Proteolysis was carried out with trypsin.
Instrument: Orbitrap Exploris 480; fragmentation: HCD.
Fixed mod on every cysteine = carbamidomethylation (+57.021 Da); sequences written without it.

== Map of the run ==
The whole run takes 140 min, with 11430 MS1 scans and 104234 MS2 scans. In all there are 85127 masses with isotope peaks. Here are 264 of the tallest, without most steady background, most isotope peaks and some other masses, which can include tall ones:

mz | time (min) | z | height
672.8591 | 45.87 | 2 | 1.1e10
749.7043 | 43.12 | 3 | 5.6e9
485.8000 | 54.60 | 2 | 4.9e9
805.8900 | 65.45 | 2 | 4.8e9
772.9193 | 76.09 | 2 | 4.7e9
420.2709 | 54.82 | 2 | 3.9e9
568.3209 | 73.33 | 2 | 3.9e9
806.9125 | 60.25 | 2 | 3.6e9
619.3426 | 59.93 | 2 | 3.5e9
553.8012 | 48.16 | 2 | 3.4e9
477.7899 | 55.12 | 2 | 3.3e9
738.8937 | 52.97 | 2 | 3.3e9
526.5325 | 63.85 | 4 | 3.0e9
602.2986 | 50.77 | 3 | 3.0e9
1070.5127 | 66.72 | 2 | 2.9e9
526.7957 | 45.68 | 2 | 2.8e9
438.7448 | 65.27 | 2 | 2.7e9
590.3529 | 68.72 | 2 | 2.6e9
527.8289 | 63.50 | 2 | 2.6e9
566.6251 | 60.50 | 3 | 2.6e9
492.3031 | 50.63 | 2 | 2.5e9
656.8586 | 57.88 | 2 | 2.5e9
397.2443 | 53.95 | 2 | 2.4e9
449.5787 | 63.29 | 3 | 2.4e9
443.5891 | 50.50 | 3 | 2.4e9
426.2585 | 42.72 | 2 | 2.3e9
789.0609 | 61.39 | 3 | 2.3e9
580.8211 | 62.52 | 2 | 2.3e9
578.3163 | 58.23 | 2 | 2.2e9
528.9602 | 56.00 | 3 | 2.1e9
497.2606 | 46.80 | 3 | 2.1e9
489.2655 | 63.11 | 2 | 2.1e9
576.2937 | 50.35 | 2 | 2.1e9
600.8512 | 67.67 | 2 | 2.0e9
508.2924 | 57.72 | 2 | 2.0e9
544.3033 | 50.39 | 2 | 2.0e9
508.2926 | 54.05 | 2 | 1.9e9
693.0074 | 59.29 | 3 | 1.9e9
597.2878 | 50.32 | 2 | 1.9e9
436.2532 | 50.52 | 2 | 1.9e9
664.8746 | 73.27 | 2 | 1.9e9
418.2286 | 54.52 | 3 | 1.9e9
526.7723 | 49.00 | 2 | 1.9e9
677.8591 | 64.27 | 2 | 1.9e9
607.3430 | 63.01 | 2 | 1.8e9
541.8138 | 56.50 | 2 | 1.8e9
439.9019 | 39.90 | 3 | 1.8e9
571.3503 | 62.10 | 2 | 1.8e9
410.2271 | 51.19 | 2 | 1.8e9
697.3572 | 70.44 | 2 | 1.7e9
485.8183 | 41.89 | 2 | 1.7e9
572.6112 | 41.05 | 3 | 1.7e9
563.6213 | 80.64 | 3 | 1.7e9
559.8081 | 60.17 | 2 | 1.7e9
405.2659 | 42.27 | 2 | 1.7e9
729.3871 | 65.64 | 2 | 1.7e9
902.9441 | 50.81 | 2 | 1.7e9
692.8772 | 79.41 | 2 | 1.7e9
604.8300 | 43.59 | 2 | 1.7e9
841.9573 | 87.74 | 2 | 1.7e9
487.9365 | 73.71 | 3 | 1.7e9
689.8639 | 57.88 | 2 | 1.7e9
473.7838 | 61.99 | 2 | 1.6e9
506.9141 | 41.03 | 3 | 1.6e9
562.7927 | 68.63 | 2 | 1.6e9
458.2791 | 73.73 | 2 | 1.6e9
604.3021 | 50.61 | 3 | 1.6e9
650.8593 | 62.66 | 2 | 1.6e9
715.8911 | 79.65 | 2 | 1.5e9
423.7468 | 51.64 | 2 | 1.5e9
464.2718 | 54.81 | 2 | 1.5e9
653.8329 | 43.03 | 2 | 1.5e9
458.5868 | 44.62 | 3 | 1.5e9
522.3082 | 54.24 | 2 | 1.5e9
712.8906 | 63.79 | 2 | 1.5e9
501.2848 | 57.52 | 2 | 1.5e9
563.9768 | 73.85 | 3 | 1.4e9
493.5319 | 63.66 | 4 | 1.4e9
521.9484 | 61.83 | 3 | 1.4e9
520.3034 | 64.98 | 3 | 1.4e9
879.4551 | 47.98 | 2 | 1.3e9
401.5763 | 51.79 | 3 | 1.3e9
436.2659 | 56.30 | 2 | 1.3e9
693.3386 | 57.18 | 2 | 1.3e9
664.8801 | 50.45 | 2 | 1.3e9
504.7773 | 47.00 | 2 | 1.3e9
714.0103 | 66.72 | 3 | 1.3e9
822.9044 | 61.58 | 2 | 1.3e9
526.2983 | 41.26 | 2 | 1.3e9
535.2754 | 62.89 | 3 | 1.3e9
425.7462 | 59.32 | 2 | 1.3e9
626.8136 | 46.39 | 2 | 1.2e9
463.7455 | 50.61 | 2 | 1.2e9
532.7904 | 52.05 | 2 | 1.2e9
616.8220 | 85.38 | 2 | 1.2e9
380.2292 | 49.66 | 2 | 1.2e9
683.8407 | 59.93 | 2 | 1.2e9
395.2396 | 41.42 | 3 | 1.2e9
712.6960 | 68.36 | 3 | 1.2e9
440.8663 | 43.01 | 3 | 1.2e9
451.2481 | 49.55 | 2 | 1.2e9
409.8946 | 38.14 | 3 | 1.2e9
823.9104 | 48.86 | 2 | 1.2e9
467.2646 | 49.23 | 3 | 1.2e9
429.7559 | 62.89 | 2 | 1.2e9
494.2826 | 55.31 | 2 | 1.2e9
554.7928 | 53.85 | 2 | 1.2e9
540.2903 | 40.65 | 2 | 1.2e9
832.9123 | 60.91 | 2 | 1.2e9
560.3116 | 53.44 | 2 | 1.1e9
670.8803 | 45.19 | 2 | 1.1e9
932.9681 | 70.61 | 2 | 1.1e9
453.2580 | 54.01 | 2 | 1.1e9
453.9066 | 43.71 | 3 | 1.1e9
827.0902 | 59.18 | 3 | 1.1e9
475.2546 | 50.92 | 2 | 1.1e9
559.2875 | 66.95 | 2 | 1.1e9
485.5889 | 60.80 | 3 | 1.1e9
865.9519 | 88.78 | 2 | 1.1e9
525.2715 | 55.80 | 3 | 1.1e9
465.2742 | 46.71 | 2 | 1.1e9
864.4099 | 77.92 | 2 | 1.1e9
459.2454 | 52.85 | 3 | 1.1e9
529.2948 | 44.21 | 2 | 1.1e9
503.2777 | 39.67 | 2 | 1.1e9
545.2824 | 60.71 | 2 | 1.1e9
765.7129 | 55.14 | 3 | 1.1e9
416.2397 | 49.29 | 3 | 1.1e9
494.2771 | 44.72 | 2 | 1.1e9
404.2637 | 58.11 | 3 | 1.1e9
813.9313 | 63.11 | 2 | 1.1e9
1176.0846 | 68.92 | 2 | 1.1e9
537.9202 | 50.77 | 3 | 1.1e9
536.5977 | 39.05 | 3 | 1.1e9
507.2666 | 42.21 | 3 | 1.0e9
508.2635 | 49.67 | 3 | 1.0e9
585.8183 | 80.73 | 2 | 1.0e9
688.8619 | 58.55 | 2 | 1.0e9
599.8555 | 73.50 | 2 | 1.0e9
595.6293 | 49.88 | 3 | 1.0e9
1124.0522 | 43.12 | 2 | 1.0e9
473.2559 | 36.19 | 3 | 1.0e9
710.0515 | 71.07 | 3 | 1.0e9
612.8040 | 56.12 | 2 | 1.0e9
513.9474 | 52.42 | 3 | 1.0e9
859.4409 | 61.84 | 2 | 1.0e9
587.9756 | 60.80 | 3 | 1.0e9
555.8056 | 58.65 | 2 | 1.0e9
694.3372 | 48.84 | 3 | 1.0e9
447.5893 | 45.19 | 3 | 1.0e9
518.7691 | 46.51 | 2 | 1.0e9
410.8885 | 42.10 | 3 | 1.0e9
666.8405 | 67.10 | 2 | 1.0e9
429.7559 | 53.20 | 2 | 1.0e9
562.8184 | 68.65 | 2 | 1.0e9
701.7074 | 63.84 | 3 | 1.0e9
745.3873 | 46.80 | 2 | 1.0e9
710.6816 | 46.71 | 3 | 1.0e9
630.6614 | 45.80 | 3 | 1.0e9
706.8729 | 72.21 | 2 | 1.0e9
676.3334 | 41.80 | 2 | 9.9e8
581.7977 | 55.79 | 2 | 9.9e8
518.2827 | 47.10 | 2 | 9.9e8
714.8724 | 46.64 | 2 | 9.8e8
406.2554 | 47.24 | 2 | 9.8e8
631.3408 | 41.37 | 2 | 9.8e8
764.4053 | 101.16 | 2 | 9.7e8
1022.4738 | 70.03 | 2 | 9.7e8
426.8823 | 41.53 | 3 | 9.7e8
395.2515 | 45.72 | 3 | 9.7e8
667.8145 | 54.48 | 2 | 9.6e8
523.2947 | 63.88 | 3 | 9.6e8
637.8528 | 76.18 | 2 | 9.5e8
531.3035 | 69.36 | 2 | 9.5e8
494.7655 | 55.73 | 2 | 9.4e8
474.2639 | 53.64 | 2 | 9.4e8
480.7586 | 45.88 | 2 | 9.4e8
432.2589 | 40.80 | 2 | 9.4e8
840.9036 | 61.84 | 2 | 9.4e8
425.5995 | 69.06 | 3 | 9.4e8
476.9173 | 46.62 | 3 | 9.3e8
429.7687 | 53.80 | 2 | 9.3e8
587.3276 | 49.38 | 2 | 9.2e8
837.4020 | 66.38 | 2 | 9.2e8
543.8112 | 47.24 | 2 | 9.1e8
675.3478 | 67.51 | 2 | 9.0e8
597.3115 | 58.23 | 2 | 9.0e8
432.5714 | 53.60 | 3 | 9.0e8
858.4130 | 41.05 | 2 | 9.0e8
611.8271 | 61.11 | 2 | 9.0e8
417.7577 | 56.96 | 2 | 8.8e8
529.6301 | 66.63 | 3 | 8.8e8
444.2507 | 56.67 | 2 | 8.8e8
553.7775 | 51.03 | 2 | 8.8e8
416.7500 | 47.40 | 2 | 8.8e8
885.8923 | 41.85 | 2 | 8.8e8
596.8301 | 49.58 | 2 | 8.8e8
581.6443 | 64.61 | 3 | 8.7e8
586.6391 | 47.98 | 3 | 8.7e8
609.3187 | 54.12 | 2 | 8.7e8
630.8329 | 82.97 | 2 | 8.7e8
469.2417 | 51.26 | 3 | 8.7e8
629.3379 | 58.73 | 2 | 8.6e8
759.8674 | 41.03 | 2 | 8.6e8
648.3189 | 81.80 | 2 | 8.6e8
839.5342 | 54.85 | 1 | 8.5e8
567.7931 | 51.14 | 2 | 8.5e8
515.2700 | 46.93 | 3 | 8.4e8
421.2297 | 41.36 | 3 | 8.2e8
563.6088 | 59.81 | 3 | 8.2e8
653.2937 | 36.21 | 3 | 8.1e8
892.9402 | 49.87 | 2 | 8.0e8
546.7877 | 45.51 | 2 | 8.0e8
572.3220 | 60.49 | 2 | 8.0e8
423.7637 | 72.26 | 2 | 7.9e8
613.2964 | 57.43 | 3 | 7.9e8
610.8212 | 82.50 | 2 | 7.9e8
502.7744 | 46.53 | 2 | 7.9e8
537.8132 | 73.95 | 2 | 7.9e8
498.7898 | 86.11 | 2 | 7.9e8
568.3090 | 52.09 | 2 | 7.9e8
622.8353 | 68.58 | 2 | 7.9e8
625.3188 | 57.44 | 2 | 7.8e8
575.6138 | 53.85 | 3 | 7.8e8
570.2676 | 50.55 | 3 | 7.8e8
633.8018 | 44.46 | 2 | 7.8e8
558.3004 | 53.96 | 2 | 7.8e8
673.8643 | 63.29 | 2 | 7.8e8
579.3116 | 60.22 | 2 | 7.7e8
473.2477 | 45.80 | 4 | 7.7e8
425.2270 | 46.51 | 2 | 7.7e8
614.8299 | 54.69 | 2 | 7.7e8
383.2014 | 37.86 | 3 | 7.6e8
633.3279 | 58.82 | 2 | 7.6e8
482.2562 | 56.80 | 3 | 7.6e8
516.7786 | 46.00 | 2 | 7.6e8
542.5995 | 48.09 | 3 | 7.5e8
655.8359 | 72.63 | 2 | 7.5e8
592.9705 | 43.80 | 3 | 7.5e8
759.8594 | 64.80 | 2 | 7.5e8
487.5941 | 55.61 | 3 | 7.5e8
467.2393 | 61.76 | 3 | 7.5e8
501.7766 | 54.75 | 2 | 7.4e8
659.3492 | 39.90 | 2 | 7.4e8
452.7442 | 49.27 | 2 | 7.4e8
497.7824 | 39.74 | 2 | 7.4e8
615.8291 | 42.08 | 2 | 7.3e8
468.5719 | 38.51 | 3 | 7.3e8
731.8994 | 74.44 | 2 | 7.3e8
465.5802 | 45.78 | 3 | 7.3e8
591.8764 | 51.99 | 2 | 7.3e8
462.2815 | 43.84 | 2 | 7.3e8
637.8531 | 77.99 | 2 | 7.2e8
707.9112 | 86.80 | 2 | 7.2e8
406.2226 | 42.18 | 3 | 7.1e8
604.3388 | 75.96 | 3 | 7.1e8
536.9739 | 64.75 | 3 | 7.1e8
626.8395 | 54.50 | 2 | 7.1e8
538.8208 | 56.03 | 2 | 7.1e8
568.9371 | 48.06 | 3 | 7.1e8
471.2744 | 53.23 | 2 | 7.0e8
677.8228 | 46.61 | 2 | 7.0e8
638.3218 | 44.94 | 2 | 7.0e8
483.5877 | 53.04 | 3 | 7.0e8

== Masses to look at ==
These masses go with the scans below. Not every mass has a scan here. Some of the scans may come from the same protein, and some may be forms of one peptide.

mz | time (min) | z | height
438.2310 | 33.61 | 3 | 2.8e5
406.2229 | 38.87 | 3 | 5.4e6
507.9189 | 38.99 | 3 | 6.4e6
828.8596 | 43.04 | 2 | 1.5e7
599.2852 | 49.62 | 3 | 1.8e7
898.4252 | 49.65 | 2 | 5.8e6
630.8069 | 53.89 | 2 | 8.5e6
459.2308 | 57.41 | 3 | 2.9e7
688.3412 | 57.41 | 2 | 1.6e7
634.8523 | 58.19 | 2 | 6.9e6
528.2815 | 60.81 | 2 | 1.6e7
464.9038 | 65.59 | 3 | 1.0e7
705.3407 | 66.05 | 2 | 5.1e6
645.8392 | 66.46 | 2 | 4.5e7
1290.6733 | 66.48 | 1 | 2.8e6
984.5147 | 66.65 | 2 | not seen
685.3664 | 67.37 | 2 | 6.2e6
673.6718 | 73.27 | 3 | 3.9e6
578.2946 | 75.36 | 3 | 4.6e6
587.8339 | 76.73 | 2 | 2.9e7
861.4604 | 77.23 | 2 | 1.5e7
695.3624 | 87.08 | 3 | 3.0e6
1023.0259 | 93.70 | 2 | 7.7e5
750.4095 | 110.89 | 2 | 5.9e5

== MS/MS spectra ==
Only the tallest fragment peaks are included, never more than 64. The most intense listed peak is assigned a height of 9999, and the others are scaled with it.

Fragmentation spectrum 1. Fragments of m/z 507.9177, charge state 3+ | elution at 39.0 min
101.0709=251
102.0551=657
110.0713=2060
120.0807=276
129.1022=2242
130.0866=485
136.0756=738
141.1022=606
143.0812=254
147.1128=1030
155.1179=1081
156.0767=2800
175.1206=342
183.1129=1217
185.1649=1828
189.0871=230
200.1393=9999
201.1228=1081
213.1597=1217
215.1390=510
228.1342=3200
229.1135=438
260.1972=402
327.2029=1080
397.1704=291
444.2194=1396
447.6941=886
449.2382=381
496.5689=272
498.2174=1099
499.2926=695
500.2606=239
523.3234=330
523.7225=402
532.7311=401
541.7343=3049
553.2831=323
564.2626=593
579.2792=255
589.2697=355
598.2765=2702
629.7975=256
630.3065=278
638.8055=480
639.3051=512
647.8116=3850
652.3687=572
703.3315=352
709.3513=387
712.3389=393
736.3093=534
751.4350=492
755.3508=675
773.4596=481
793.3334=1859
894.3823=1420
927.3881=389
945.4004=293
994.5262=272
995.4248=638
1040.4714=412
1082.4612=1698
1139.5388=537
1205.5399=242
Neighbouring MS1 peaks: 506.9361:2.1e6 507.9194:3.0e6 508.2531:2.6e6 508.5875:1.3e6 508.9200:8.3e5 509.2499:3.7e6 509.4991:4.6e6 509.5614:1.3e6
Labelled peaks: 156.08 -> y1 +H | 449.24 -> y3 +RH | 564.26 -> y4 +D | 736.31 -> y6 +GD | 793.33 -> y7 +G | 397.17 -> y7^2+ | 894.38 -> y8 +T | 447.69 -> y8^2+ | 995.42 -> y9 +T | 498.22 -> y9^2+ | 1082.46 -> y10 +S | 541.73 -> y10^2+ | 598.28 -> y11^2+ +L | 647.81 -> y12^2+ +V | 228.13 -> b2 +NI | 327.20 -> b3 +V | 532.73 -> y10-H2O^2+ | 589.27 -> y11-H2O^2+ | 638.81 -> y12-H2O^2+ | 200.14 -> a2 | 183.11 -> int. LS-H2O | 185.16 -> int. IV-CO | 189.09 -> int. ST | 201.12 -> int. LS | 213.16 -> int. IV | 110.07 -> immonium H | 639.31 -> y12-H2O^2+ iso1
Top hit: NIVLSTTGGDDRHH
Match confidence: 0.99

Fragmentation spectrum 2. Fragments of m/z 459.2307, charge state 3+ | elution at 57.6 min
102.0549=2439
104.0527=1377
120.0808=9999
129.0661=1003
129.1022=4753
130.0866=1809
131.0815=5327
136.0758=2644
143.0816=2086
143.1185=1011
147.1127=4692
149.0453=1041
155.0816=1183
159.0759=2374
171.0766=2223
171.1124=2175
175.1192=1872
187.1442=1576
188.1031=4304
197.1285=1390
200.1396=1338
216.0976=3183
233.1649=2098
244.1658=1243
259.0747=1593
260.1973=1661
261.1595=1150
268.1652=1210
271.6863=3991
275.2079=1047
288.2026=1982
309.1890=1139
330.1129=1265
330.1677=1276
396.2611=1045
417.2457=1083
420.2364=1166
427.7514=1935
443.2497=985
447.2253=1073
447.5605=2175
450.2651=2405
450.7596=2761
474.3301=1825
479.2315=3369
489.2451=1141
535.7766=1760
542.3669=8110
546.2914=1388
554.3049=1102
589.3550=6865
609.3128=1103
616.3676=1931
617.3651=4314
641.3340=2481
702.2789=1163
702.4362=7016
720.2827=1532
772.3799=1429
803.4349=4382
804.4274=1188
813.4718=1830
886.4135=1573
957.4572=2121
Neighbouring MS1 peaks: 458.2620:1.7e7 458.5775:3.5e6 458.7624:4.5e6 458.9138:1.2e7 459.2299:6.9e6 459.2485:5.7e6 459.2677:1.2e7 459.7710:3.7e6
Labelled peaks: 175.12 -> y1 +R | 288.20 -> y2 +I | 417.25 -> y3 +E | 554.30 -> y4 +H | 641.33 -> y5 +S | 772.38 -> y6 +M | 886.41 -> y7 +N | 957.46 -> y8 +A | 479.23 -> y8^2+ | 535.78 -> y9^2+ +L | 609.31 -> y10^2+ +F | 159.08 -> b2 +SA | 131.08 -> a2 | 102.05 -> immonium E | 104.05 -> immonium M | 120.08 -> immonium F
Top hit: SAFLANMSHEIR
Match confidence: 0.95

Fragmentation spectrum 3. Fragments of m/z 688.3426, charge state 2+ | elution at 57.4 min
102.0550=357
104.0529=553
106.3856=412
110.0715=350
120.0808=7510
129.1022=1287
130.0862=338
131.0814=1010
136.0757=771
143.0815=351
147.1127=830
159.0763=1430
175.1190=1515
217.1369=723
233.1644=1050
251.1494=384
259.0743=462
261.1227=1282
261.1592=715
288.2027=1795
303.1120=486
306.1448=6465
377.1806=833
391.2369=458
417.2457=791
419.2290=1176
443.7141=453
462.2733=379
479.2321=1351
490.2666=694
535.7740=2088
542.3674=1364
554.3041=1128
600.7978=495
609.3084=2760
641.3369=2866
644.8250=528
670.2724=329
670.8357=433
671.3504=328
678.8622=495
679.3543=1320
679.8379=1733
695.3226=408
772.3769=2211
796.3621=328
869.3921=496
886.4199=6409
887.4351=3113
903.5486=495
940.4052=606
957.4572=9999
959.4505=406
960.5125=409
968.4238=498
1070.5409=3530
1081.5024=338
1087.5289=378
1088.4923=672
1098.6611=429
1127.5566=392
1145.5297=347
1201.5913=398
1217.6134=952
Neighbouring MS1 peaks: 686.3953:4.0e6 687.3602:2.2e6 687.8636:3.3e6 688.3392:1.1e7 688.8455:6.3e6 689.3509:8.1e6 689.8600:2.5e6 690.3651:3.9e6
The same neutral mass as scan 2, at another charge and at about the same time. The peaks in common include that scan's y4, y5, y6, y7, y8, y8^2+, y9^2+ and y10^2+.
Labelled peaks: 175.12 -> y1 +R | 288.20 -> y2 +I | 417.25 -> y3 +E | 554.30 -> y4 +H | 641.34 -> y5 +S | 772.38 -> y6 +M | 886.42 -> y7 +N | 443.71 -> y7^2+ | 957.46 -> y8 +A | 479.23 -> y8^2+ | 1070.54 -> y9 +L | 535.77 -> y9^2+ | 1217.61 -> y10 +F | 609.31 -> y10^2+ | 644.83 -> y11^2+ +A | 159.08 -> b2 +SA | 306.14 -> b3 +F | 419.23 -> b4 +L | 490.27 -> b5 +A | 1088.49 -> b10 | 869.39 -> y7-NH3 | 600.80 -> y10-NH3^2+ | 131.08 -> a2 | 391.24 -> a4 | 462.27 -> a5 | 233.16 -> int. FL-CO | 261.16 -> int. FL | 102.06 -> immonium E | 104.05 -> immonium M | 110.07 -> immonium H | 120.08 -> immonium F
Top hit: SAFLANMSHEIR
Match confidence: 0.95

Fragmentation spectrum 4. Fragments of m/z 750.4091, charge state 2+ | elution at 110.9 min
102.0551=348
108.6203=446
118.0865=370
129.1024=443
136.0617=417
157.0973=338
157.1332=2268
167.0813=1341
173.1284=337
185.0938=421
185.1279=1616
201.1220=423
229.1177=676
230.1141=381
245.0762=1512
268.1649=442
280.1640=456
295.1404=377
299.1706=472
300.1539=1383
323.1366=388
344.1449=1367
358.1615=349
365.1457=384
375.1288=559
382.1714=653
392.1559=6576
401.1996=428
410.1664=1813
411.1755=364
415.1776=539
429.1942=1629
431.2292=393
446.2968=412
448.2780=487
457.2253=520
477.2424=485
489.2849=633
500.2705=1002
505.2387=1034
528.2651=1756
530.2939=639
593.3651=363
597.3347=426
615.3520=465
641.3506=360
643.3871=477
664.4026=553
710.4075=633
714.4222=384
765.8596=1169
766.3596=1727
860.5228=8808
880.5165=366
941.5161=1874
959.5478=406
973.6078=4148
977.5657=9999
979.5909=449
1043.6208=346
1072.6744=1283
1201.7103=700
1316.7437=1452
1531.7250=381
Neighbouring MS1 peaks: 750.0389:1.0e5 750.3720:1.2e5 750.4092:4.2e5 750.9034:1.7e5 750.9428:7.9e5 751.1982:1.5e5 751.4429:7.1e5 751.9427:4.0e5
Labelled peaks: 448.28 -> y4 | 710.41 -> y6 +YV | 880.52 -> y8 +GL | 977.57 -> y9 +P | 489.28 -> y9^2+ | 323.14 -> b3 +(pyro)-QNP | 410.17 -> b4 +S | 129.10 -> y1-H2O | 959.55 -> y9-H2O | 392.16 -> b4-H2O | 505.24 -> b5-H2O | 295.14 -> a3 | 382.17 -> a4 | 268.16 -> int. LPG | 431.23 -> int. PGLY | 530.29 -> int. PGLYV
Top hit: (pyro)-QNPSLPGLYVLTSK
Match confidence: 0.90

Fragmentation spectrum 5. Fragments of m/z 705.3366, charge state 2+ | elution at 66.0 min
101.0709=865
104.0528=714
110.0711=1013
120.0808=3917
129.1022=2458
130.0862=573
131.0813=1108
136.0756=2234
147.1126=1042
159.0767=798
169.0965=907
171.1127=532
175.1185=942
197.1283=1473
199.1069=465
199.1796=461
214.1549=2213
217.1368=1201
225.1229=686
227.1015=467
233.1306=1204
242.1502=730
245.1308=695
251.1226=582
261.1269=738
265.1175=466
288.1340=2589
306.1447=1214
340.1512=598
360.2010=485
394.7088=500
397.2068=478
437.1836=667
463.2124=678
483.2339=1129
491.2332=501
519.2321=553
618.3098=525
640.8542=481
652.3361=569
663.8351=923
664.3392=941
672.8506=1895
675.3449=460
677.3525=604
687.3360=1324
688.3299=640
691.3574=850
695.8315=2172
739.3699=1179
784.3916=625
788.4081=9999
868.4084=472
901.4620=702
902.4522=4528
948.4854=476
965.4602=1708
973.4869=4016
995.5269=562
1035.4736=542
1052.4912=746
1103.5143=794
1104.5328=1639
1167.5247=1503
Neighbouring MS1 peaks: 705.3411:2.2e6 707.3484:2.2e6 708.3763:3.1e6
Labelled peaks: 175.12 -> y1 +R | 360.20 -> y3 +NA | 691.36 -> y6 +SMI | 788.41 -> y7 +P | 394.71 -> y7^2+ | 902.45 -> y8 +N | 973.49 -> y9 +A | 1104.53 -> y10 +M | 159.08 -> b2 +AS | 306.14 -> b3 +F | 437.18 -> b4 +M | 288.13 -> b3-H2O | 131.08 -> a2 | 217.14 -> int. MI-CO | 245.13 -> int. MI | 104.05 -> immonium M | 120.08 -> immonium F
Top hit: ASFMANPSMINAR
Match confidence: 0.99

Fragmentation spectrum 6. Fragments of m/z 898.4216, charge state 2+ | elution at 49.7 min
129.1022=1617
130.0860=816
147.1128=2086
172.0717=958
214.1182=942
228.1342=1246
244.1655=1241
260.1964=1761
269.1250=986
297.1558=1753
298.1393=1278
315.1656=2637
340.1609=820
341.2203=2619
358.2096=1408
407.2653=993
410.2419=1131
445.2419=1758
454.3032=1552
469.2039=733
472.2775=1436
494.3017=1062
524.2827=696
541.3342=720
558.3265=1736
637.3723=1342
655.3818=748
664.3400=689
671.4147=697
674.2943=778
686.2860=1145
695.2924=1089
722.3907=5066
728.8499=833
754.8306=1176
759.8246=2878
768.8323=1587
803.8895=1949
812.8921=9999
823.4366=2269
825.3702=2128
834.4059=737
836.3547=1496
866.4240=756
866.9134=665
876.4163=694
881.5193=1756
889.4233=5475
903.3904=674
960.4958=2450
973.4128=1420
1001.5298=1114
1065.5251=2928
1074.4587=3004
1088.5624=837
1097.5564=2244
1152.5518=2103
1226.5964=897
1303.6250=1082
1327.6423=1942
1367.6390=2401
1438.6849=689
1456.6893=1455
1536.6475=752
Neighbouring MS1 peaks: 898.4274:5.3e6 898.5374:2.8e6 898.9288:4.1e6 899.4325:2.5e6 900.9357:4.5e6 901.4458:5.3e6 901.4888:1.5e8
Labelled peaks: 147.11 -> y1 +K | 260.20 -> y2 +L | 407.27 -> y3 +F | 494.30 -> y4 +S | 722.39 -> y6 +PM | 823.44 -> y7 +T | 960.50 -> y8 +H | 1097.56 -> y9 +H | 1226.60 -> y10 +E | 1327.64 -> y11 +T | 1456.69 -> y12 +E | 728.85 -> y12^2+ | 812.89 -> y14^2+ +PA | 172.07 -> b2 +GN | 269.13 -> b3 +P | 340.16 -> b4 +A | 469.20 -> b5 +E | 836.35 -> b8 +TEH | 973.41 -> b9 +H | 1074.46 -> b10 +T | 695.29 -> b13^2+ +PMS | 1536.65 -> b14 +F | 768.83 -> b14^2+ | 825.37 -> b15^2+ +L | 129.10 -> y1-H2O | 130.09 -> y1-NH3 | 1438.68 -> y12-H2O | 803.89 -> y14-H2O^2+ | 686.29 -> b13-H2O^2+ | 759.82 -> b14-H2O^2+ | 889.42 -> p-H2O^2+ | 298.14 -> int. PAE
Top hit: GNPAETEHHTPMSFLK
Match confidence: 0.99

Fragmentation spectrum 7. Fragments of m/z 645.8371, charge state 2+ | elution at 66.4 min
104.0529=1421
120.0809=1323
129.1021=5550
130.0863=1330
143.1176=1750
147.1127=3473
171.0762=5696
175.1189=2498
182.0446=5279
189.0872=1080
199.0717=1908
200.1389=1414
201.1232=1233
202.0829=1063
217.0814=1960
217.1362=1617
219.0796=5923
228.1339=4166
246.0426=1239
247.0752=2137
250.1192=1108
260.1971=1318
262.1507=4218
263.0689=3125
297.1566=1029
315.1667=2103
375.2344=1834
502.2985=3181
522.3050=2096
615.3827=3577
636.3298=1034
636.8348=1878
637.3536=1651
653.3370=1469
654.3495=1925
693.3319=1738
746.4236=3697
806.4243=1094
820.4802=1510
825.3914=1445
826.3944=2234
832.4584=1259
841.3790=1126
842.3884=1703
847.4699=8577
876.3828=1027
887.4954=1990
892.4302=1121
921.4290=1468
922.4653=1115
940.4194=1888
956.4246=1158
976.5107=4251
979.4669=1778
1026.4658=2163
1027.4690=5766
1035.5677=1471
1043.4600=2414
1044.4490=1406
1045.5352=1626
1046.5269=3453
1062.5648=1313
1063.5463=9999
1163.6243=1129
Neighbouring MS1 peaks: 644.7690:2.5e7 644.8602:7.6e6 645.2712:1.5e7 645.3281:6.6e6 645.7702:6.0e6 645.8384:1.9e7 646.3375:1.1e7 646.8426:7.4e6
Labelled peaks: 147.11 -> y1 +K | 260.20 -> y2 +I | 502.30 -> y4 +NQ | 615.38 -> y5 +L | 746.42 -> y6 +M | 847.47 -> y7 +T | 976.51 -> y8 +E | 1063.55 -> y9 +S | 228.13 -> b3 +GGI | 315.17 -> b4 +S | 129.10 -> y1-H2O | 130.09 -> y1-NH3 | 1045.54 -> y9-H2O | 1046.53 -> y9-NH3 | 297.16 -> b4-H2O | 200.14 -> a3 | 636.83 -> p-H2O^2+ | 104.05 -> immonium M
Top hit: GGISETMLNQIK
Match confidence: 0.99
Probably co-isolated: DM(ox)SNGDMFLSR [z=2] - 175.12 -> y1 | 262.15 -> y2 | 263.07 -> b2 | 375.23 -> y3 | 522.31 -> y4 | 825.39 -> y7 | 1026.47 -> y9

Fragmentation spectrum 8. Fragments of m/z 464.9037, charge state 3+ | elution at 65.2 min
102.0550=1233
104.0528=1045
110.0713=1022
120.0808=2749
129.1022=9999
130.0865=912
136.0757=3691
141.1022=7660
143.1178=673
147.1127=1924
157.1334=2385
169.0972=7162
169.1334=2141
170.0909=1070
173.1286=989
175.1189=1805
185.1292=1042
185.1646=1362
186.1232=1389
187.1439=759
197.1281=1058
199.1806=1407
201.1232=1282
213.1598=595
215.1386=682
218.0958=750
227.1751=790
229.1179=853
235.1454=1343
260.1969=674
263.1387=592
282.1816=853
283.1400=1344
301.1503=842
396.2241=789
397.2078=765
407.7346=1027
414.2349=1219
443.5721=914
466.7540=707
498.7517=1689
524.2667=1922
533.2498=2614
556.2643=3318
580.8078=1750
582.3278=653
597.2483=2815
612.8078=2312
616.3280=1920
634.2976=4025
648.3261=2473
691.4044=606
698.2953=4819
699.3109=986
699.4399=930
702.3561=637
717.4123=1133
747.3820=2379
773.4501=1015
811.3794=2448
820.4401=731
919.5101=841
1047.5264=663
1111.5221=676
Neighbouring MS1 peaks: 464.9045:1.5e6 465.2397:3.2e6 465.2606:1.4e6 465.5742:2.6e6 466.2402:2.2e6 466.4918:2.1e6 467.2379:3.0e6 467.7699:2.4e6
Labelled peaks: nothing assigned
Top hit: unidentified

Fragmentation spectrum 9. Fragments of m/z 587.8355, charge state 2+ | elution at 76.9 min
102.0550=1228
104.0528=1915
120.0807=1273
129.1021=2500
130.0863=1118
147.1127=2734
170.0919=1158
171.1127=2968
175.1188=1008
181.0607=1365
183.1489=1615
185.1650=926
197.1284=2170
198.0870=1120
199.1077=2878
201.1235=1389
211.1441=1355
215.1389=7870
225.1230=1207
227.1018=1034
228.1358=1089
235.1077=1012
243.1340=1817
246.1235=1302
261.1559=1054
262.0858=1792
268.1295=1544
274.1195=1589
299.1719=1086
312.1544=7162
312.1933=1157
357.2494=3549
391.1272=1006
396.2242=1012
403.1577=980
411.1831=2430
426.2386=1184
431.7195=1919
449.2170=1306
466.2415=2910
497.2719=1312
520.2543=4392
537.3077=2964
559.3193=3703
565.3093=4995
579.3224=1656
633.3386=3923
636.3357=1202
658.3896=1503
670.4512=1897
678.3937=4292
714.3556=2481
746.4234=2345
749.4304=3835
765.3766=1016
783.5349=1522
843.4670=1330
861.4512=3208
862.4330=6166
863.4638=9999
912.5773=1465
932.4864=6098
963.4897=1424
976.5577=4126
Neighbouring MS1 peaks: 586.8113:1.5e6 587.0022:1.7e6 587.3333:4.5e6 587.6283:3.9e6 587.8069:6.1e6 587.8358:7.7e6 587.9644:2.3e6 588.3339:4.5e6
Labelled peaks: 175.12 -> y1 +R | 466.24 -> y4 +GFS | 565.31 -> y5 +V | 678.39 -> y6 +I | 749.43 -> y7 +A | 976.56 -> y9 +LN | 537.31 -> y10^2+ +P | 199.11 -> b2 +TP | 312.19 -> b3 +L | 426.24 -> b4 +N | 497.27 -> b5 +A | 449.22 -> y4-NH3 | 171.11 -> a2 | 579.32 -> p-NH3^2+ | 299.17 -> int. LNA | 396.22 -> int. PLNA | 120.08 -> immonium F
Top hit: TPLNAIVGFSR
Match confidence: 0.99
Probably co-isolated: NM(ox)EIISIPLK [z=2] - 147.11 -> y1 | 262.09 -> b2 | 357.25 -> y3 | 391.13 -> b3 | 670.45 -> y6 | 783.53 -> y7 | 912.58 -> y8

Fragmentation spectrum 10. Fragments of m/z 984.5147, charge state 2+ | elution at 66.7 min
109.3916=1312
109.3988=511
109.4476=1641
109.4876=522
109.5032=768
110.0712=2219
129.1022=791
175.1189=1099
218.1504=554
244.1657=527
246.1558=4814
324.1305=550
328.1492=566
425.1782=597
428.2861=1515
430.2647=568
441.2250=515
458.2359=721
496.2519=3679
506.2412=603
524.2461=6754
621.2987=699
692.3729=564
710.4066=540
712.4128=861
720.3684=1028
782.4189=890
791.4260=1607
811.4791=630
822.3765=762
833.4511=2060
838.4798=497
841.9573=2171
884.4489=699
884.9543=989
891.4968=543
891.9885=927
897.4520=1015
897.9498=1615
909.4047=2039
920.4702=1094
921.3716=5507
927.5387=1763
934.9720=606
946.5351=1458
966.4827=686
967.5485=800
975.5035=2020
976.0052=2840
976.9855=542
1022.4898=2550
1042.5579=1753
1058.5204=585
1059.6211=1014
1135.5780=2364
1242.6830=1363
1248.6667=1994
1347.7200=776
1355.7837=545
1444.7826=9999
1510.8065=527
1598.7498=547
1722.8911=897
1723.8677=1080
Labelled peaks: 175.12 -> y1 +R | 246.16 -> y2 +A | 458.24 -> y4 +PD | 822.38 -> y7 +SYN | 909.40 -> y8 +S | 1022.49 -> y9 +I | 1135.58 -> y10 +I | 1248.67 -> y11 +L | 1347.72 -> y12 +V | 1444.78 -> y13 +P | 791.43 -> y14^2+ +H | 884.45 -> y16^2+ +GE | 934.97 -> y17^2+ +T | 524.25 -> b5 | 621.30 -> b6 +P | 720.37 -> b7 +V | 833.45 -> b8 +L | 946.54 -> b9 +I | 1059.62 -> b10 +I | 1510.81 -> b14 | 1722.89 -> b16 +PD | 897.45 -> b17^2+ +A | 782.42 -> y14-H2O^2+ | 506.24 -> b5-H2O | 496.25 -> a5 | 692.37 -> a7 | 975.50 -> p-H2O^2+ | 976.01 -> p-NH3^2+ | 324.13 -> int. GEH | 425.18 -> int. TGEH | 110.07 -> immonium H | 884.95 -> y16^2+ iso1 | 897.95 -> b17^2+ iso1
Top hit: VTGEHPVLIISSYNPDAR
Match confidence: 0.99

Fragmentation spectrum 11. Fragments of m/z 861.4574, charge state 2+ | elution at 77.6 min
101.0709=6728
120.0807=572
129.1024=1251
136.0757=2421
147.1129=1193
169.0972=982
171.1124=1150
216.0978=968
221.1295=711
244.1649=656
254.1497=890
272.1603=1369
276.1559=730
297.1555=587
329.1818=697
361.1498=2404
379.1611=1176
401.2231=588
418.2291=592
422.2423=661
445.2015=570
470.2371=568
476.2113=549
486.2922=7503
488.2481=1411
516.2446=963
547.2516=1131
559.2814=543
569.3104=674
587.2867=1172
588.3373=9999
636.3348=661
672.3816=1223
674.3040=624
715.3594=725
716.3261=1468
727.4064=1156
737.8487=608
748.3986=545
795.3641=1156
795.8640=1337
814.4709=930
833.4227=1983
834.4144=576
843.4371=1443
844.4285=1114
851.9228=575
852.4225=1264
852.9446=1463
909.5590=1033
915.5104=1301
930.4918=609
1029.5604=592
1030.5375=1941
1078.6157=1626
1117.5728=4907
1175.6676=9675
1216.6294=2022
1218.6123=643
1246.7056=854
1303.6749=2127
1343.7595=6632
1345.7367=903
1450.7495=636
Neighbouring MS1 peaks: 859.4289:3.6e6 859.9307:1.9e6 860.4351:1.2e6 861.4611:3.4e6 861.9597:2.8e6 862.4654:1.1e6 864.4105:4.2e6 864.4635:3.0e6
Labelled peaks: 147.11 -> y1 +K | 276.16 -> y2 +E | 486.29 -> y4 +PL | 814.47 -> y8 | 915.51 -> y9 +T | 1030.54 -> y10 +D | 1117.57 -> y11 +S | 559.28 -> y11^2+ | 1216.63 -> y12 +V | 1303.67 -> y13 +S | 1450.75 -> y14 +F | 171.11 -> b2 +VA | 272.16 -> b3 +T | 129.10 -> y1-H2O | 254.15 -> b3-H2O | 401.22 -> b4-H2O | 488.25 -> b5-H2O | 1218.61 -> b13-H2O | 244.16 -> a3 | 852.94 -> p-NH3^2+ | 216.10 -> int. GTG | 329.18 -> int. GTGI | 120.08 -> immonium F
Top hit: VATFSVSDTGTGIPLEK
Match confidence: 0.90
Probably co-isolated: YSQPAPPYTTVASIVK [z=2] - 379.16 -> b3 | 476.21 -> b4 | 547.25 -> b5 | 1078.62 -> y10 | 1175.67 -> y11 | 1246.71 -> y12 | 1343.76 -> y13

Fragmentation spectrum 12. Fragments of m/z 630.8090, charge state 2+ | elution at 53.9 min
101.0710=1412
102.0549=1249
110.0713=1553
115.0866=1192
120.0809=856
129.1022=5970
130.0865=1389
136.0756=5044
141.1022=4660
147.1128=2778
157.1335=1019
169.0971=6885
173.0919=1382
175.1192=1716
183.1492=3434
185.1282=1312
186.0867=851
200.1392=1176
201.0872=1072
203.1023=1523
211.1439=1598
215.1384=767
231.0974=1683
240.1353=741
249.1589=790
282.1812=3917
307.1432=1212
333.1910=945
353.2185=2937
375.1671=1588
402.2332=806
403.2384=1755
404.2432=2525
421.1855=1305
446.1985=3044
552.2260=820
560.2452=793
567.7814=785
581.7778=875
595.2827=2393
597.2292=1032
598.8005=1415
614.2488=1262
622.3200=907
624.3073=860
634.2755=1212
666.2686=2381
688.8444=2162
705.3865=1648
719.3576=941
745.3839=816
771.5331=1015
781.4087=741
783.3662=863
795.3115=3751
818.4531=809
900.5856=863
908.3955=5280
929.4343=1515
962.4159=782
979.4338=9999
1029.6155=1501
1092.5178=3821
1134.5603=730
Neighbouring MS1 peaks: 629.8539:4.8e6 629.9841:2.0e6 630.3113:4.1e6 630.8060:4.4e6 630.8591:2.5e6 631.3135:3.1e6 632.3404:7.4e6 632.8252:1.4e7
Labelled peaks: 147.11 -> y1 +K | 307.14 -> y2 +C | 421.19 -> y3 +N | 552.23 -> y4 +M | 666.27 -> y5 +N | 795.31 -> y6 +E | 908.40 -> y7 +L | 979.43 -> y8 +A | 1092.52 -> y9 +I | 595.28 -> y10^2+ +P | 169.10 -> b2 +AP | 282.18 -> b3 +I | 353.22 -> b4 +A | 129.10 -> y1-H2O | 130.09 -> y1-NH3 | 141.10 -> a2 | 157.13 -> int. IA-CO | 183.15 -> int. PI-CO | 185.13 -> int. IA | 211.14 -> int. PI | 102.05 -> immonium E
Top hit: APIALENMNCK
Match confidence: 0.99

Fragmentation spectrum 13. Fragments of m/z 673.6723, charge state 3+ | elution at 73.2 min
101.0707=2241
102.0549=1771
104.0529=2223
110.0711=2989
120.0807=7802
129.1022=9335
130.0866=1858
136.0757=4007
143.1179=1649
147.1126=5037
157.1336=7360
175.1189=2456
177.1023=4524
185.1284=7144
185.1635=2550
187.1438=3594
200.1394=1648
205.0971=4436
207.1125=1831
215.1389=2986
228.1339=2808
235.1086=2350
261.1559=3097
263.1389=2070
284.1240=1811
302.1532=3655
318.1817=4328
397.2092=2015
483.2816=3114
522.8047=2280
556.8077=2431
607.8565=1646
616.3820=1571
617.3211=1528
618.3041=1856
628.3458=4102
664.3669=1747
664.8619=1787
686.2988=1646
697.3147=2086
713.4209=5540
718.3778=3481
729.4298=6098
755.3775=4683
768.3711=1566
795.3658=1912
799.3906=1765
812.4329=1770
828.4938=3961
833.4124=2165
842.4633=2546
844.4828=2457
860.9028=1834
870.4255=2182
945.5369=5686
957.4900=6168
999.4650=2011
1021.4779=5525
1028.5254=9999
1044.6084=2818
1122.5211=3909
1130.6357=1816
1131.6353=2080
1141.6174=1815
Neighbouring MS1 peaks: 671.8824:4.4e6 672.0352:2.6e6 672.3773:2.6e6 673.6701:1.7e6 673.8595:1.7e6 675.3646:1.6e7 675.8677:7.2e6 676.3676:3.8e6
Labelled peaks: 147.11 -> y1 +K | 718.38 -> y6 | 833.41 -> y7 +D | 1021.48 -> y9 +GM | 1122.52 -> y10 +T | 618.30 -> y11^2+ +L | 860.90 -> y15^2+ | 185.13 -> b2 +LA | 129.10 -> y1-H2O | 130.09 -> y1-NH3 | 795.37 -> y14-NH3^2+ | 157.13 -> a2 | 101.07 -> immonium Q | 102.05 -> immonium E | 104.05 -> immonium M | 110.07 -> immonium H | 120.08 -> immonium F
Top hit: LALNQENLTGMDTHFSVK picked at isotope +1
Match confidence: 0.90

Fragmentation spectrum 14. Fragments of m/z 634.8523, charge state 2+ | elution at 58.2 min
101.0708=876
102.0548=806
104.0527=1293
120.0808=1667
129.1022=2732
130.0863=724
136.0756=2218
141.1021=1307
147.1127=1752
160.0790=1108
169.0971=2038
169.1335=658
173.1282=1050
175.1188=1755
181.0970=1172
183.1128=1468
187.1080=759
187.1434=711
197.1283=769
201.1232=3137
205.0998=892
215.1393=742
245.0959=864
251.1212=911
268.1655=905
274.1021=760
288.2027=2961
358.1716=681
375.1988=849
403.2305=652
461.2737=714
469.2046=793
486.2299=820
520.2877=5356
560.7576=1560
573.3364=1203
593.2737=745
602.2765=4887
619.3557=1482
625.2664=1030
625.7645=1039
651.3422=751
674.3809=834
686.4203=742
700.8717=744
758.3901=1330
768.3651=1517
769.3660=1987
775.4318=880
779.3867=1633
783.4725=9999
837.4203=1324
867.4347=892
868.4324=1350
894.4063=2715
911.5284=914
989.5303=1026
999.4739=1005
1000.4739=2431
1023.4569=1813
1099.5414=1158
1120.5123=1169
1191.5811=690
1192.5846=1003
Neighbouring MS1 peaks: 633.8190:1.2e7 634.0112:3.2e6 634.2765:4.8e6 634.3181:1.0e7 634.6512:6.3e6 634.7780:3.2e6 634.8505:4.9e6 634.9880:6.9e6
Labelled peaks: 175.12 -> y1 +R | 288.20 -> y2 +I | 403.23 -> y3 +D | 573.34 -> y5 +AV | 686.42 -> y6 +I | 783.47 -> y7 +P | 911.53 -> y8 +Q | 358.17 -> b4 | 486.23 -> b5 +Q | 469.20 -> b5-NH3 | 129.10 -> a2 | 101.07 -> immonium Q
Top hit: VGSNQPIAVDIR
Match confidence: 0.95

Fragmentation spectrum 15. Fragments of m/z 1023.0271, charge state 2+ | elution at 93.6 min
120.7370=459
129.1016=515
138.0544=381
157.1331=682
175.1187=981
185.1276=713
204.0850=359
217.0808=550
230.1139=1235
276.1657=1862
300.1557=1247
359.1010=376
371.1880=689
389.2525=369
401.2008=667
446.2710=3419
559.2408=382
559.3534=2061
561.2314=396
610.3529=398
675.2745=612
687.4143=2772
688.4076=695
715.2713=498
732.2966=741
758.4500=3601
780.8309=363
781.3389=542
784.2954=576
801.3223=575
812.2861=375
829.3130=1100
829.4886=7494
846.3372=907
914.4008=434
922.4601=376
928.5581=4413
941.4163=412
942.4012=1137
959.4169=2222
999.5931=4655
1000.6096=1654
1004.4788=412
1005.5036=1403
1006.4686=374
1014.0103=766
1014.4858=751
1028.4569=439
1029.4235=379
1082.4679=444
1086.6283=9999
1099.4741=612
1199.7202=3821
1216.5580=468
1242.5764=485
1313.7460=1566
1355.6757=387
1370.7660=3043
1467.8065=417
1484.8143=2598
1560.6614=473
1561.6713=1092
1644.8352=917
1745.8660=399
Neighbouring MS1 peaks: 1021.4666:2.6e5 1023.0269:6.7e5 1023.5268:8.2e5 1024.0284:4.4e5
Labelled peaks: 175.12 -> y1 +R | 276.17 -> y2 +T | 389.25 -> y3 +I | 446.27 -> y4 +G | 559.35 -> y5 +L | 687.41 -> y6 +Q | 758.45 -> y7 +A | 829.49 -> y8 +A | 928.56 -> y9 +V | 999.59 -> y10 +A | 1086.63 -> y11 +S | 1199.72 -> y12 +L | 1313.75 -> y13 +N | 1370.77 -> y14 +G | 1484.81 -> y15 +N | 1644.84 -> y16 +C | 185.13 -> b2 +AL | 300.16 -> b3 +D | 401.20 -> b4 +T | 561.23 -> b5 +C | 675.27 -> b6 +N | 732.30 -> b7 +G | 846.34 -> b8 +N | 959.42 -> b9 +L | 1216.56 -> b12 +SAV | 1467.81 -> y15-NH3 | 922.46 -> y18-NH3^2+ | 715.27 -> b7-NH3 | 829.31 -> b8-NH3 | 941.42 -> b9-H2O | 942.40 -> b9-NH3 | 1028.46 -> b10-H2O | 1029.42 -> b10-NH3 | 1099.47 -> b11-H2O | 157.13 -> a2 | 1014.01 -> p-H2O^2+ | 217.08 -> int. DT
Top hit: ALDTCNGNLSAVAAQLGITR
Match confidence: 0.99

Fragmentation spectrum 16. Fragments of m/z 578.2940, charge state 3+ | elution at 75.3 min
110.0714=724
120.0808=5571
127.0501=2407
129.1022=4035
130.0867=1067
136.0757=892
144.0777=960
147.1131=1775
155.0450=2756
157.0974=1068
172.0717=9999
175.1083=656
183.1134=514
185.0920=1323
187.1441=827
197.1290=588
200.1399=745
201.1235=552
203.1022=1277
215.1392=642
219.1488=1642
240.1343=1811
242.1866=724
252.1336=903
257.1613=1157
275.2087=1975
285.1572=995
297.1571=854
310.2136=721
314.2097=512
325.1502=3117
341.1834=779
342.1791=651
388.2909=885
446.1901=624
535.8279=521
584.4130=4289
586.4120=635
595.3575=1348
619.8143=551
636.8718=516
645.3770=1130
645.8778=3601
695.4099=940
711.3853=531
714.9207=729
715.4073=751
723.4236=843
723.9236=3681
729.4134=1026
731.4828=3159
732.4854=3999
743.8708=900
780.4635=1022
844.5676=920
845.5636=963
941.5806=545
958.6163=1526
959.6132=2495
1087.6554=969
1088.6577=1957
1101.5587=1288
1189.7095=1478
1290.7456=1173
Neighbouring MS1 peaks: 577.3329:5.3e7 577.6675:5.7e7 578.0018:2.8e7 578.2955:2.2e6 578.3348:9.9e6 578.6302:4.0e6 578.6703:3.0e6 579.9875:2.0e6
Labelled peaks: 147.11 -> y1 +K | 1101.56 -> y9 | 619.81 -> y10^2+ +H | 743.87 -> y12^2+ +FT | 129.10 -> y1-H2O | 130.09 -> y1-NH3 | 341.18 -> y3-NH3 | 219.15 -> a2 | 110.07 -> immonium H | 120.08 -> immonium F
Top hit: FVFTHPFEIEQPNK
Match confidence: 0.70
Probably co-isolated: GNIGVTTENIFPVIKK [z=3] - 172.07 -> b2 | 275.21 -> y2 | 285.16 -> b3 | 342.18 -> b4 | 388.29 -> y3 | 584.41 -> y5 | 731.48 -> y6 | 844.57 -> y7 | 1087.66 -> y9

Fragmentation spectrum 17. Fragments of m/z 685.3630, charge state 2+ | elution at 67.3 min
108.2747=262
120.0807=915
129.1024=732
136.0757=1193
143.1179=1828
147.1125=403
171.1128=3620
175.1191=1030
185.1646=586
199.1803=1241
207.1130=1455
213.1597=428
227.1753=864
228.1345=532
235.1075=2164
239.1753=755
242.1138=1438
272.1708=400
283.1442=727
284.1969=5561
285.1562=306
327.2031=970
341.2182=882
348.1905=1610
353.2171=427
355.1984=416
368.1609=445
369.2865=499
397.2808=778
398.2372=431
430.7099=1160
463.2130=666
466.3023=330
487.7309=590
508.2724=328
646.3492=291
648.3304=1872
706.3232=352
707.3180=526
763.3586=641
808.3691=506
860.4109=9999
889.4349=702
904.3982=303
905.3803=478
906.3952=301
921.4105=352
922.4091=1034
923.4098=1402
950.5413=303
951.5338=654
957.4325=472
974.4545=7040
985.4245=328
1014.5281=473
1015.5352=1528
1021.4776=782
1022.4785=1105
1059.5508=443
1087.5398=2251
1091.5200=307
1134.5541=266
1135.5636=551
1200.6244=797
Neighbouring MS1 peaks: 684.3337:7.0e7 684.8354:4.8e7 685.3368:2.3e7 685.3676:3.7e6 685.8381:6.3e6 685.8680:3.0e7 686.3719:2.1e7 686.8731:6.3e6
Labelled peaks: nothing assigned
Top hit: no peptide assigned
Part of the spectrum fits: AVLINPDGSLTDR [z=2] - 171.11 -> b2 | 175.12 -> y1 | 284.20 -> b3 | 397.28 -> b4 | 648.33 -> y6 | 763.36 -> y7 | 860.41 -> y8 | 974.45 -> y9 | 1087.54 -> y10 | 1200.62 -> y11

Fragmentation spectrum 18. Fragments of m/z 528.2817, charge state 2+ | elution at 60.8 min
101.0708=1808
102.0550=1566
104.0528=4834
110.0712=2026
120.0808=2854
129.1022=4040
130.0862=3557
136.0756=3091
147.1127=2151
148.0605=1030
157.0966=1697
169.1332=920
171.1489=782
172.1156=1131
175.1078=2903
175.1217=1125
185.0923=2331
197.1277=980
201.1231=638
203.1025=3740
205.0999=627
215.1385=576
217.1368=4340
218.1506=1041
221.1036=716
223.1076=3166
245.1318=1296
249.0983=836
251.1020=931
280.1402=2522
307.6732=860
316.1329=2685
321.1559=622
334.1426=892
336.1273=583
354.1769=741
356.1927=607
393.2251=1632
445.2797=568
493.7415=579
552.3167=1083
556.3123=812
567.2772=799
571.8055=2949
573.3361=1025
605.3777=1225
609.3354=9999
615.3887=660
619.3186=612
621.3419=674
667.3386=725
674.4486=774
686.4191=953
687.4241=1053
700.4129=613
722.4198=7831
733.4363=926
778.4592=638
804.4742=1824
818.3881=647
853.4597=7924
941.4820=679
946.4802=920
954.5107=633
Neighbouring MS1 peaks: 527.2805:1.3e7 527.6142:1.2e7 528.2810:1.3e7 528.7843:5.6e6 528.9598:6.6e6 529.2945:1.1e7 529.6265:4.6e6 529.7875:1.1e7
Labelled peaks: 175.12 -> y1 +R | 552.32 -> y4 +TIY | 609.34 -> y5 +G | 722.42 -> y6 +L | 853.46 -> y7 +M | 954.51 -> y8 +T | 203.10 -> b2 +TT | 334.14 -> b3 +M | 321.16 -> y2-NH3 | 185.09 -> b2-H2O | 316.13 -> b3-H2O | 175.11 -> a2 | 197.13 -> int. TI-H2O | 215.14 -> int. TI | 217.14 -> int. ML-CO | 245.13 -> int. ML | 104.05 -> immonium M | 136.08 -> immonium Y
Top hit: TTMLGTIYR
Match confidence: 0.99
Probably co-isolated: AAHLPEQM(ox)IQNIAK [z=3] - 147.11 -> y1 | 218.15 -> y2 | 280.14 -> b3 | 393.23 -> b4 | 445.28 -> y4 | 573.34 -> y5 | 619.32 -> b6 | 686.42 -> y6

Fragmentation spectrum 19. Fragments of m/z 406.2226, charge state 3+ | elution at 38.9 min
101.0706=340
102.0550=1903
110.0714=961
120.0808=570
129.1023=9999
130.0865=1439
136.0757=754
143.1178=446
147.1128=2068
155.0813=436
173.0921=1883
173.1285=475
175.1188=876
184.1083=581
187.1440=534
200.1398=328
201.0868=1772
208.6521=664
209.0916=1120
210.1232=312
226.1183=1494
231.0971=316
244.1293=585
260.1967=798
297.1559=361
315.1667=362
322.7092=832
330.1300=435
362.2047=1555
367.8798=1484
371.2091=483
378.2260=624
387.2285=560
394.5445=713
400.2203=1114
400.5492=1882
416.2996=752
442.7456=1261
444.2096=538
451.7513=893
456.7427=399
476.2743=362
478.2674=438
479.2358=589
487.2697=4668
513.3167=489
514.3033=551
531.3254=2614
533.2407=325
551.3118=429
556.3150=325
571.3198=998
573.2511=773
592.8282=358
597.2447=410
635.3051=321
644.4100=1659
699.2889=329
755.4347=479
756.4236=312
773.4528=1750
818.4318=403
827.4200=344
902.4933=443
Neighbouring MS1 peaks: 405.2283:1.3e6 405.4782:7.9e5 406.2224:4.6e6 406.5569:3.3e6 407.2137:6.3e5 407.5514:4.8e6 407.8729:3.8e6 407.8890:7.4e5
Labelled peaks: 147.11 -> y1 +K | 260.20 -> y2 +L | 416.30 -> y3 +R | 208.65 -> y3^2+ | 531.33 -> y4 +D | 644.41 -> y5 +L | 322.71 -> y5^2+ | 773.45 -> y6 +E | 387.23 -> y6^2+ | 902.49 -> y7 +E | 451.75 -> y7^2+ | 487.27 -> y8^2+ +A | 551.31 -> y9^2+ +K | 367.88 -> y9^3+ | 244.13 -> b2 +DK | 315.17 -> b3 +A | 444.21 -> b4 +E | 573.25 -> b5 +E | 479.24 -> b8^2+ +LDR | 129.10 -> y1-H2O | 130.09 -> y1-NH3 | 200.14 -> y3-NH3^2+ | 513.32 -> y4-H2O | 514.30 -> y4-NH3 | 755.43 -> y6-H2O | 756.42 -> y6-NH3 | 378.23 -> y6-H2O^2+ | 442.75 -> y7-H2O^2+ | 478.27 -> y8-H2O^2+ | 226.12 -> b2-H2O | 297.16 -> b3-H2O | 400.22 -> p-H2O^3+ | 400.55 -> p-NH3^3+ | 173.09 -> int. AE-CO | 201.09 -> int. AE | 330.13 -> int. AEE | 102.06 -> immonium E
Top hit: DKAEELDRLK
Match confidence: 0.99

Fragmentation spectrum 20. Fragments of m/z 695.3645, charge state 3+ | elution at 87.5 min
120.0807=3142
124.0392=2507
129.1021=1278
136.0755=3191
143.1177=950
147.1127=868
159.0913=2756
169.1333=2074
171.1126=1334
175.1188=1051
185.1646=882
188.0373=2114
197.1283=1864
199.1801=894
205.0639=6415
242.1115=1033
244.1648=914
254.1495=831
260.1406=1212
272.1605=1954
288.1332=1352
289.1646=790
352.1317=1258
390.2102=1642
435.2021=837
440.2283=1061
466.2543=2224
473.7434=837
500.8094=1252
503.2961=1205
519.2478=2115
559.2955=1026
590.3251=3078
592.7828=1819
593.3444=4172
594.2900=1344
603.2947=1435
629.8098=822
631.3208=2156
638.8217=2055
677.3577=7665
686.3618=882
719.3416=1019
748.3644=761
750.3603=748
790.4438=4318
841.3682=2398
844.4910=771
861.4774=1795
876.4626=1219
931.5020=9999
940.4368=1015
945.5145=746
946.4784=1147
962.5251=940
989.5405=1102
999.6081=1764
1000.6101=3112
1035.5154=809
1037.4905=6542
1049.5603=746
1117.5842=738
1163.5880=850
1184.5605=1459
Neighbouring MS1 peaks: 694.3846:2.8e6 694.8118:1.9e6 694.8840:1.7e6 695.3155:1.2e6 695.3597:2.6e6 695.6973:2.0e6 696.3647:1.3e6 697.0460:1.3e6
Labelled peaks: nothing assigned
Top hit: no reliable match
Part of the spectrum fits: GM(ox)FPVFCVCAGK [z=2] - 147.11 -> y1 | 205.06 -> b2 | 352.13 -> b3 | 435.20 -> y4 | 841.37 -> y7 | 940.44 -> y8 | 1037.49 -> y9 | 1184.56 -> y10

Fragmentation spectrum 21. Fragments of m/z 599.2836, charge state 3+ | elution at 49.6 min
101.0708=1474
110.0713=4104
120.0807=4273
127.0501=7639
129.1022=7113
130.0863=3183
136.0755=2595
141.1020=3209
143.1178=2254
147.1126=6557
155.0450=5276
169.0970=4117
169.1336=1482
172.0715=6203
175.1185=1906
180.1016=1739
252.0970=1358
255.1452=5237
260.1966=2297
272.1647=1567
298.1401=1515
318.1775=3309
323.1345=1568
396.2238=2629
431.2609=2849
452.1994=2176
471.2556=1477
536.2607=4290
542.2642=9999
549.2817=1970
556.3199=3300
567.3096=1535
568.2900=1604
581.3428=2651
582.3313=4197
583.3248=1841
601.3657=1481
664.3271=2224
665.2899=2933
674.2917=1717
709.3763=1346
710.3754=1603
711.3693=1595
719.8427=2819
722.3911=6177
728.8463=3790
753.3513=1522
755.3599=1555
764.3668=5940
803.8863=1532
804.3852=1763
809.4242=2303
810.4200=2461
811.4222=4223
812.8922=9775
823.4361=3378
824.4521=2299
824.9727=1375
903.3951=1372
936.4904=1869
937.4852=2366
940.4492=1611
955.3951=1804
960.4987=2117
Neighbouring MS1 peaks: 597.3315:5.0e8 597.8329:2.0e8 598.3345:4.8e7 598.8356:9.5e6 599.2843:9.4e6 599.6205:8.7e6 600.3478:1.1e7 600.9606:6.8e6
The same neutral mass as scan 6, in a different charge state and at about the same time. Shared peaks include scan 6's b2, y1, y2, y6, y7, y8, y12^2+ and y14^2+.
Labelled peaks: 147.11 -> y1 +K | 260.20 -> y2 +L | 722.39 -> y6 | 823.44 -> y7 +T | 960.50 -> y8 +H | 549.28 -> y9^2+ +H | 664.33 -> y11^2+ +TE | 728.85 -> y12^2+ +E | 764.37 -> y13^2+ +A | 812.89 -> y14^2+ +P | 542.26 -> y14^3+ | 172.07 -> b2 +GN | 129.10 -> y1-H2O | 130.09 -> y1-NH3 | 719.84 -> y12-H2O^2+ | 755.36 -> y13-H2O^2+ | 803.89 -> y14-H2O^2+ | 804.39 -> y14-NH3^2+ | 155.05 -> b2-NH3 | 252.10 -> b3-NH3 | 323.13 -> b4-NH3 | 955.40 -> b9-H2O | 141.10 -> int. PA-CO | 169.10 -> int. PA | 298.14 -> int. PAE | 665.29 -> int. PAETEH | 110.07 -> immonium H | 120.08 -> immonium F
Top hit: GNPAETEHHTPMSFLK
Match confidence: 0.99

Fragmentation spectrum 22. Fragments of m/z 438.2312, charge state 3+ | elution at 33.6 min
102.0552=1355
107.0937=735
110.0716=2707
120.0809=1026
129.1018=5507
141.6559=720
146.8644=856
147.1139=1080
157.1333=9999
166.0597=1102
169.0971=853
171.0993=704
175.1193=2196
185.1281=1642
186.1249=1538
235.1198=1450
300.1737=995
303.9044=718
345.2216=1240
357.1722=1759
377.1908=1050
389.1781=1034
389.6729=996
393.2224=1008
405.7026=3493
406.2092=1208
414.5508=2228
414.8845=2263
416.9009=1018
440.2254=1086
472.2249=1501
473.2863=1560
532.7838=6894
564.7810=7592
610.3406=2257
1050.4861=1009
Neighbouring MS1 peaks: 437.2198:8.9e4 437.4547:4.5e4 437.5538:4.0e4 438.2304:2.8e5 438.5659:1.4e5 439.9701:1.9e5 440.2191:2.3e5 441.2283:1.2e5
Labelled peaks: 175.12 -> y1 +R | 345.22 -> y3 +AV | 473.29 -> y4 +Q | 610.34 -> y5 +H | 472.22 -> y8^2+ +DM(ox)A | 564.78 -> y10^2+ +GK | 414.55 -> y11^3+ +L | 185.13 -> b2 +AL | 440.23 -> y8-CH4SO^2+ | 532.78 -> y10-CH4SO^2+ | 157.13 -> a2 | 416.90 -> p-CH4SO^3+ | 186.12 -> int. GK | 110.07 -> immonium H | 414.88 -> y11^3+ iso1
Top hit: ALGKDM(ox)AHQAVR
Match confidence: 0.99

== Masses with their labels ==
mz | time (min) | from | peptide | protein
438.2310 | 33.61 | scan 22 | ALGKDM(ox)AHQAVR | histidine kinase (A0A3E4KR34)
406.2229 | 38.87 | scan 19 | DKAEELDRLK | a variant or close relative of histidine kinase (A0A3E4KR34)
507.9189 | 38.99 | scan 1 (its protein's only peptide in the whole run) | NIVLSTTGGDDRHH | DUF4625 domain-containing protein (A0AAQ0LMP1) (rests on one peptide)
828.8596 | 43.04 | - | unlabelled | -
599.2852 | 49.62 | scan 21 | GNPAETEHHTPMSFLK | Aminopeptidase (A0A415N727)
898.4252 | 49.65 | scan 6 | GNPAETEHHTPMSFLK | Aminopeptidase (A0A415N727)
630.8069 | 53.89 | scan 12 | APIALENMNCK | histidine kinase (A0A3E4KR34)
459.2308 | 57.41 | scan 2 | SAFLANMSHEIR | histidine kinase (A0A3E4KR34)
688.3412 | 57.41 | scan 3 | SAFLANMSHEIR | histidine kinase (A0A3E4KR34)
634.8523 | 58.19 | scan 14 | VGSNQPIAVDIR | Transcriptional regulatory protein ZraR (A0A6N2VWJ0)
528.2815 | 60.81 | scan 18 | TTMLGTIYR | Aminopeptidase (A0A415N727)
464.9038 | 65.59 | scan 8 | unlabelled | -
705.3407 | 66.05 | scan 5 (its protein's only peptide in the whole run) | ASFMANPSMINAR | Fucose isomerase (A0A6N2W320) (rests on one peptide)
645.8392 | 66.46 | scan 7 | GGISETMLNQIK | Aminopeptidase (A0A415N727)
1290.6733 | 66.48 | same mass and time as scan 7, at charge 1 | GGISETMLNQIK | Aminopeptidase (A0A415N727)
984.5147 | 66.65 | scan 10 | VTGEHPVLIISSYNPDAR | histidine kinase (A0A3E4KR34)
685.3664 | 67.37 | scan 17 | unlabelled | -
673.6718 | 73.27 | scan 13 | LALNQENLTGMDTHFSVK picked at isotope +1 | Aminopeptidase (A0A415N727)
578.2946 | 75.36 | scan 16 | FVFTHPFEIEQPNK (uncertain) | histidine kinase (A0A3E4KR34), if the peptide is right
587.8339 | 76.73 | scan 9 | TPLNAIVGFSR | a variant or close relative of histidine kinase (A0A3E4KR34)
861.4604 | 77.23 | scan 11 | VATFSVSDTGTGIPLEK | histidine kinase (A0A3E4KR34)
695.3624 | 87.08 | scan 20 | unlabelled | -
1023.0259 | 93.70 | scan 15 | ALDTCNGNLSAVAAQLGITR | Transcriptional regulatory protein ZraR (A0A6N2VWJ0)
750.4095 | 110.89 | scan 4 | (pyro)-QNPSLPGLYVLTSK | TlpA family protein disulfide reductase (A0A415NAS7)

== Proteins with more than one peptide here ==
- Scans 2, 3, 9, 10, 11, 12, 19 and 22: 7 peptides of histidine kinase (DWX27_06945, A0A3E4KR34, Bacteroides intestinalis) or of its close relatives. Scan 16 may belong here too.
- Scans 6, 7, 13, 18 and 21: 4 peptides of Aminopeptidase (DWZ95_13895, A0A415N727, Bacteroides intestinalis). These scans cover residues 25-36, 60-77, 227-235 and 257-272 of its 466 residues.
- Scans 14 and 15: 2 peptides of Transcriptional regulatory protein ZraR (zraR_6, A0A6N2VWJ0, Bacteroides intestinalis). These scans cover residues 269-280 and 419-438 of its 450 residues.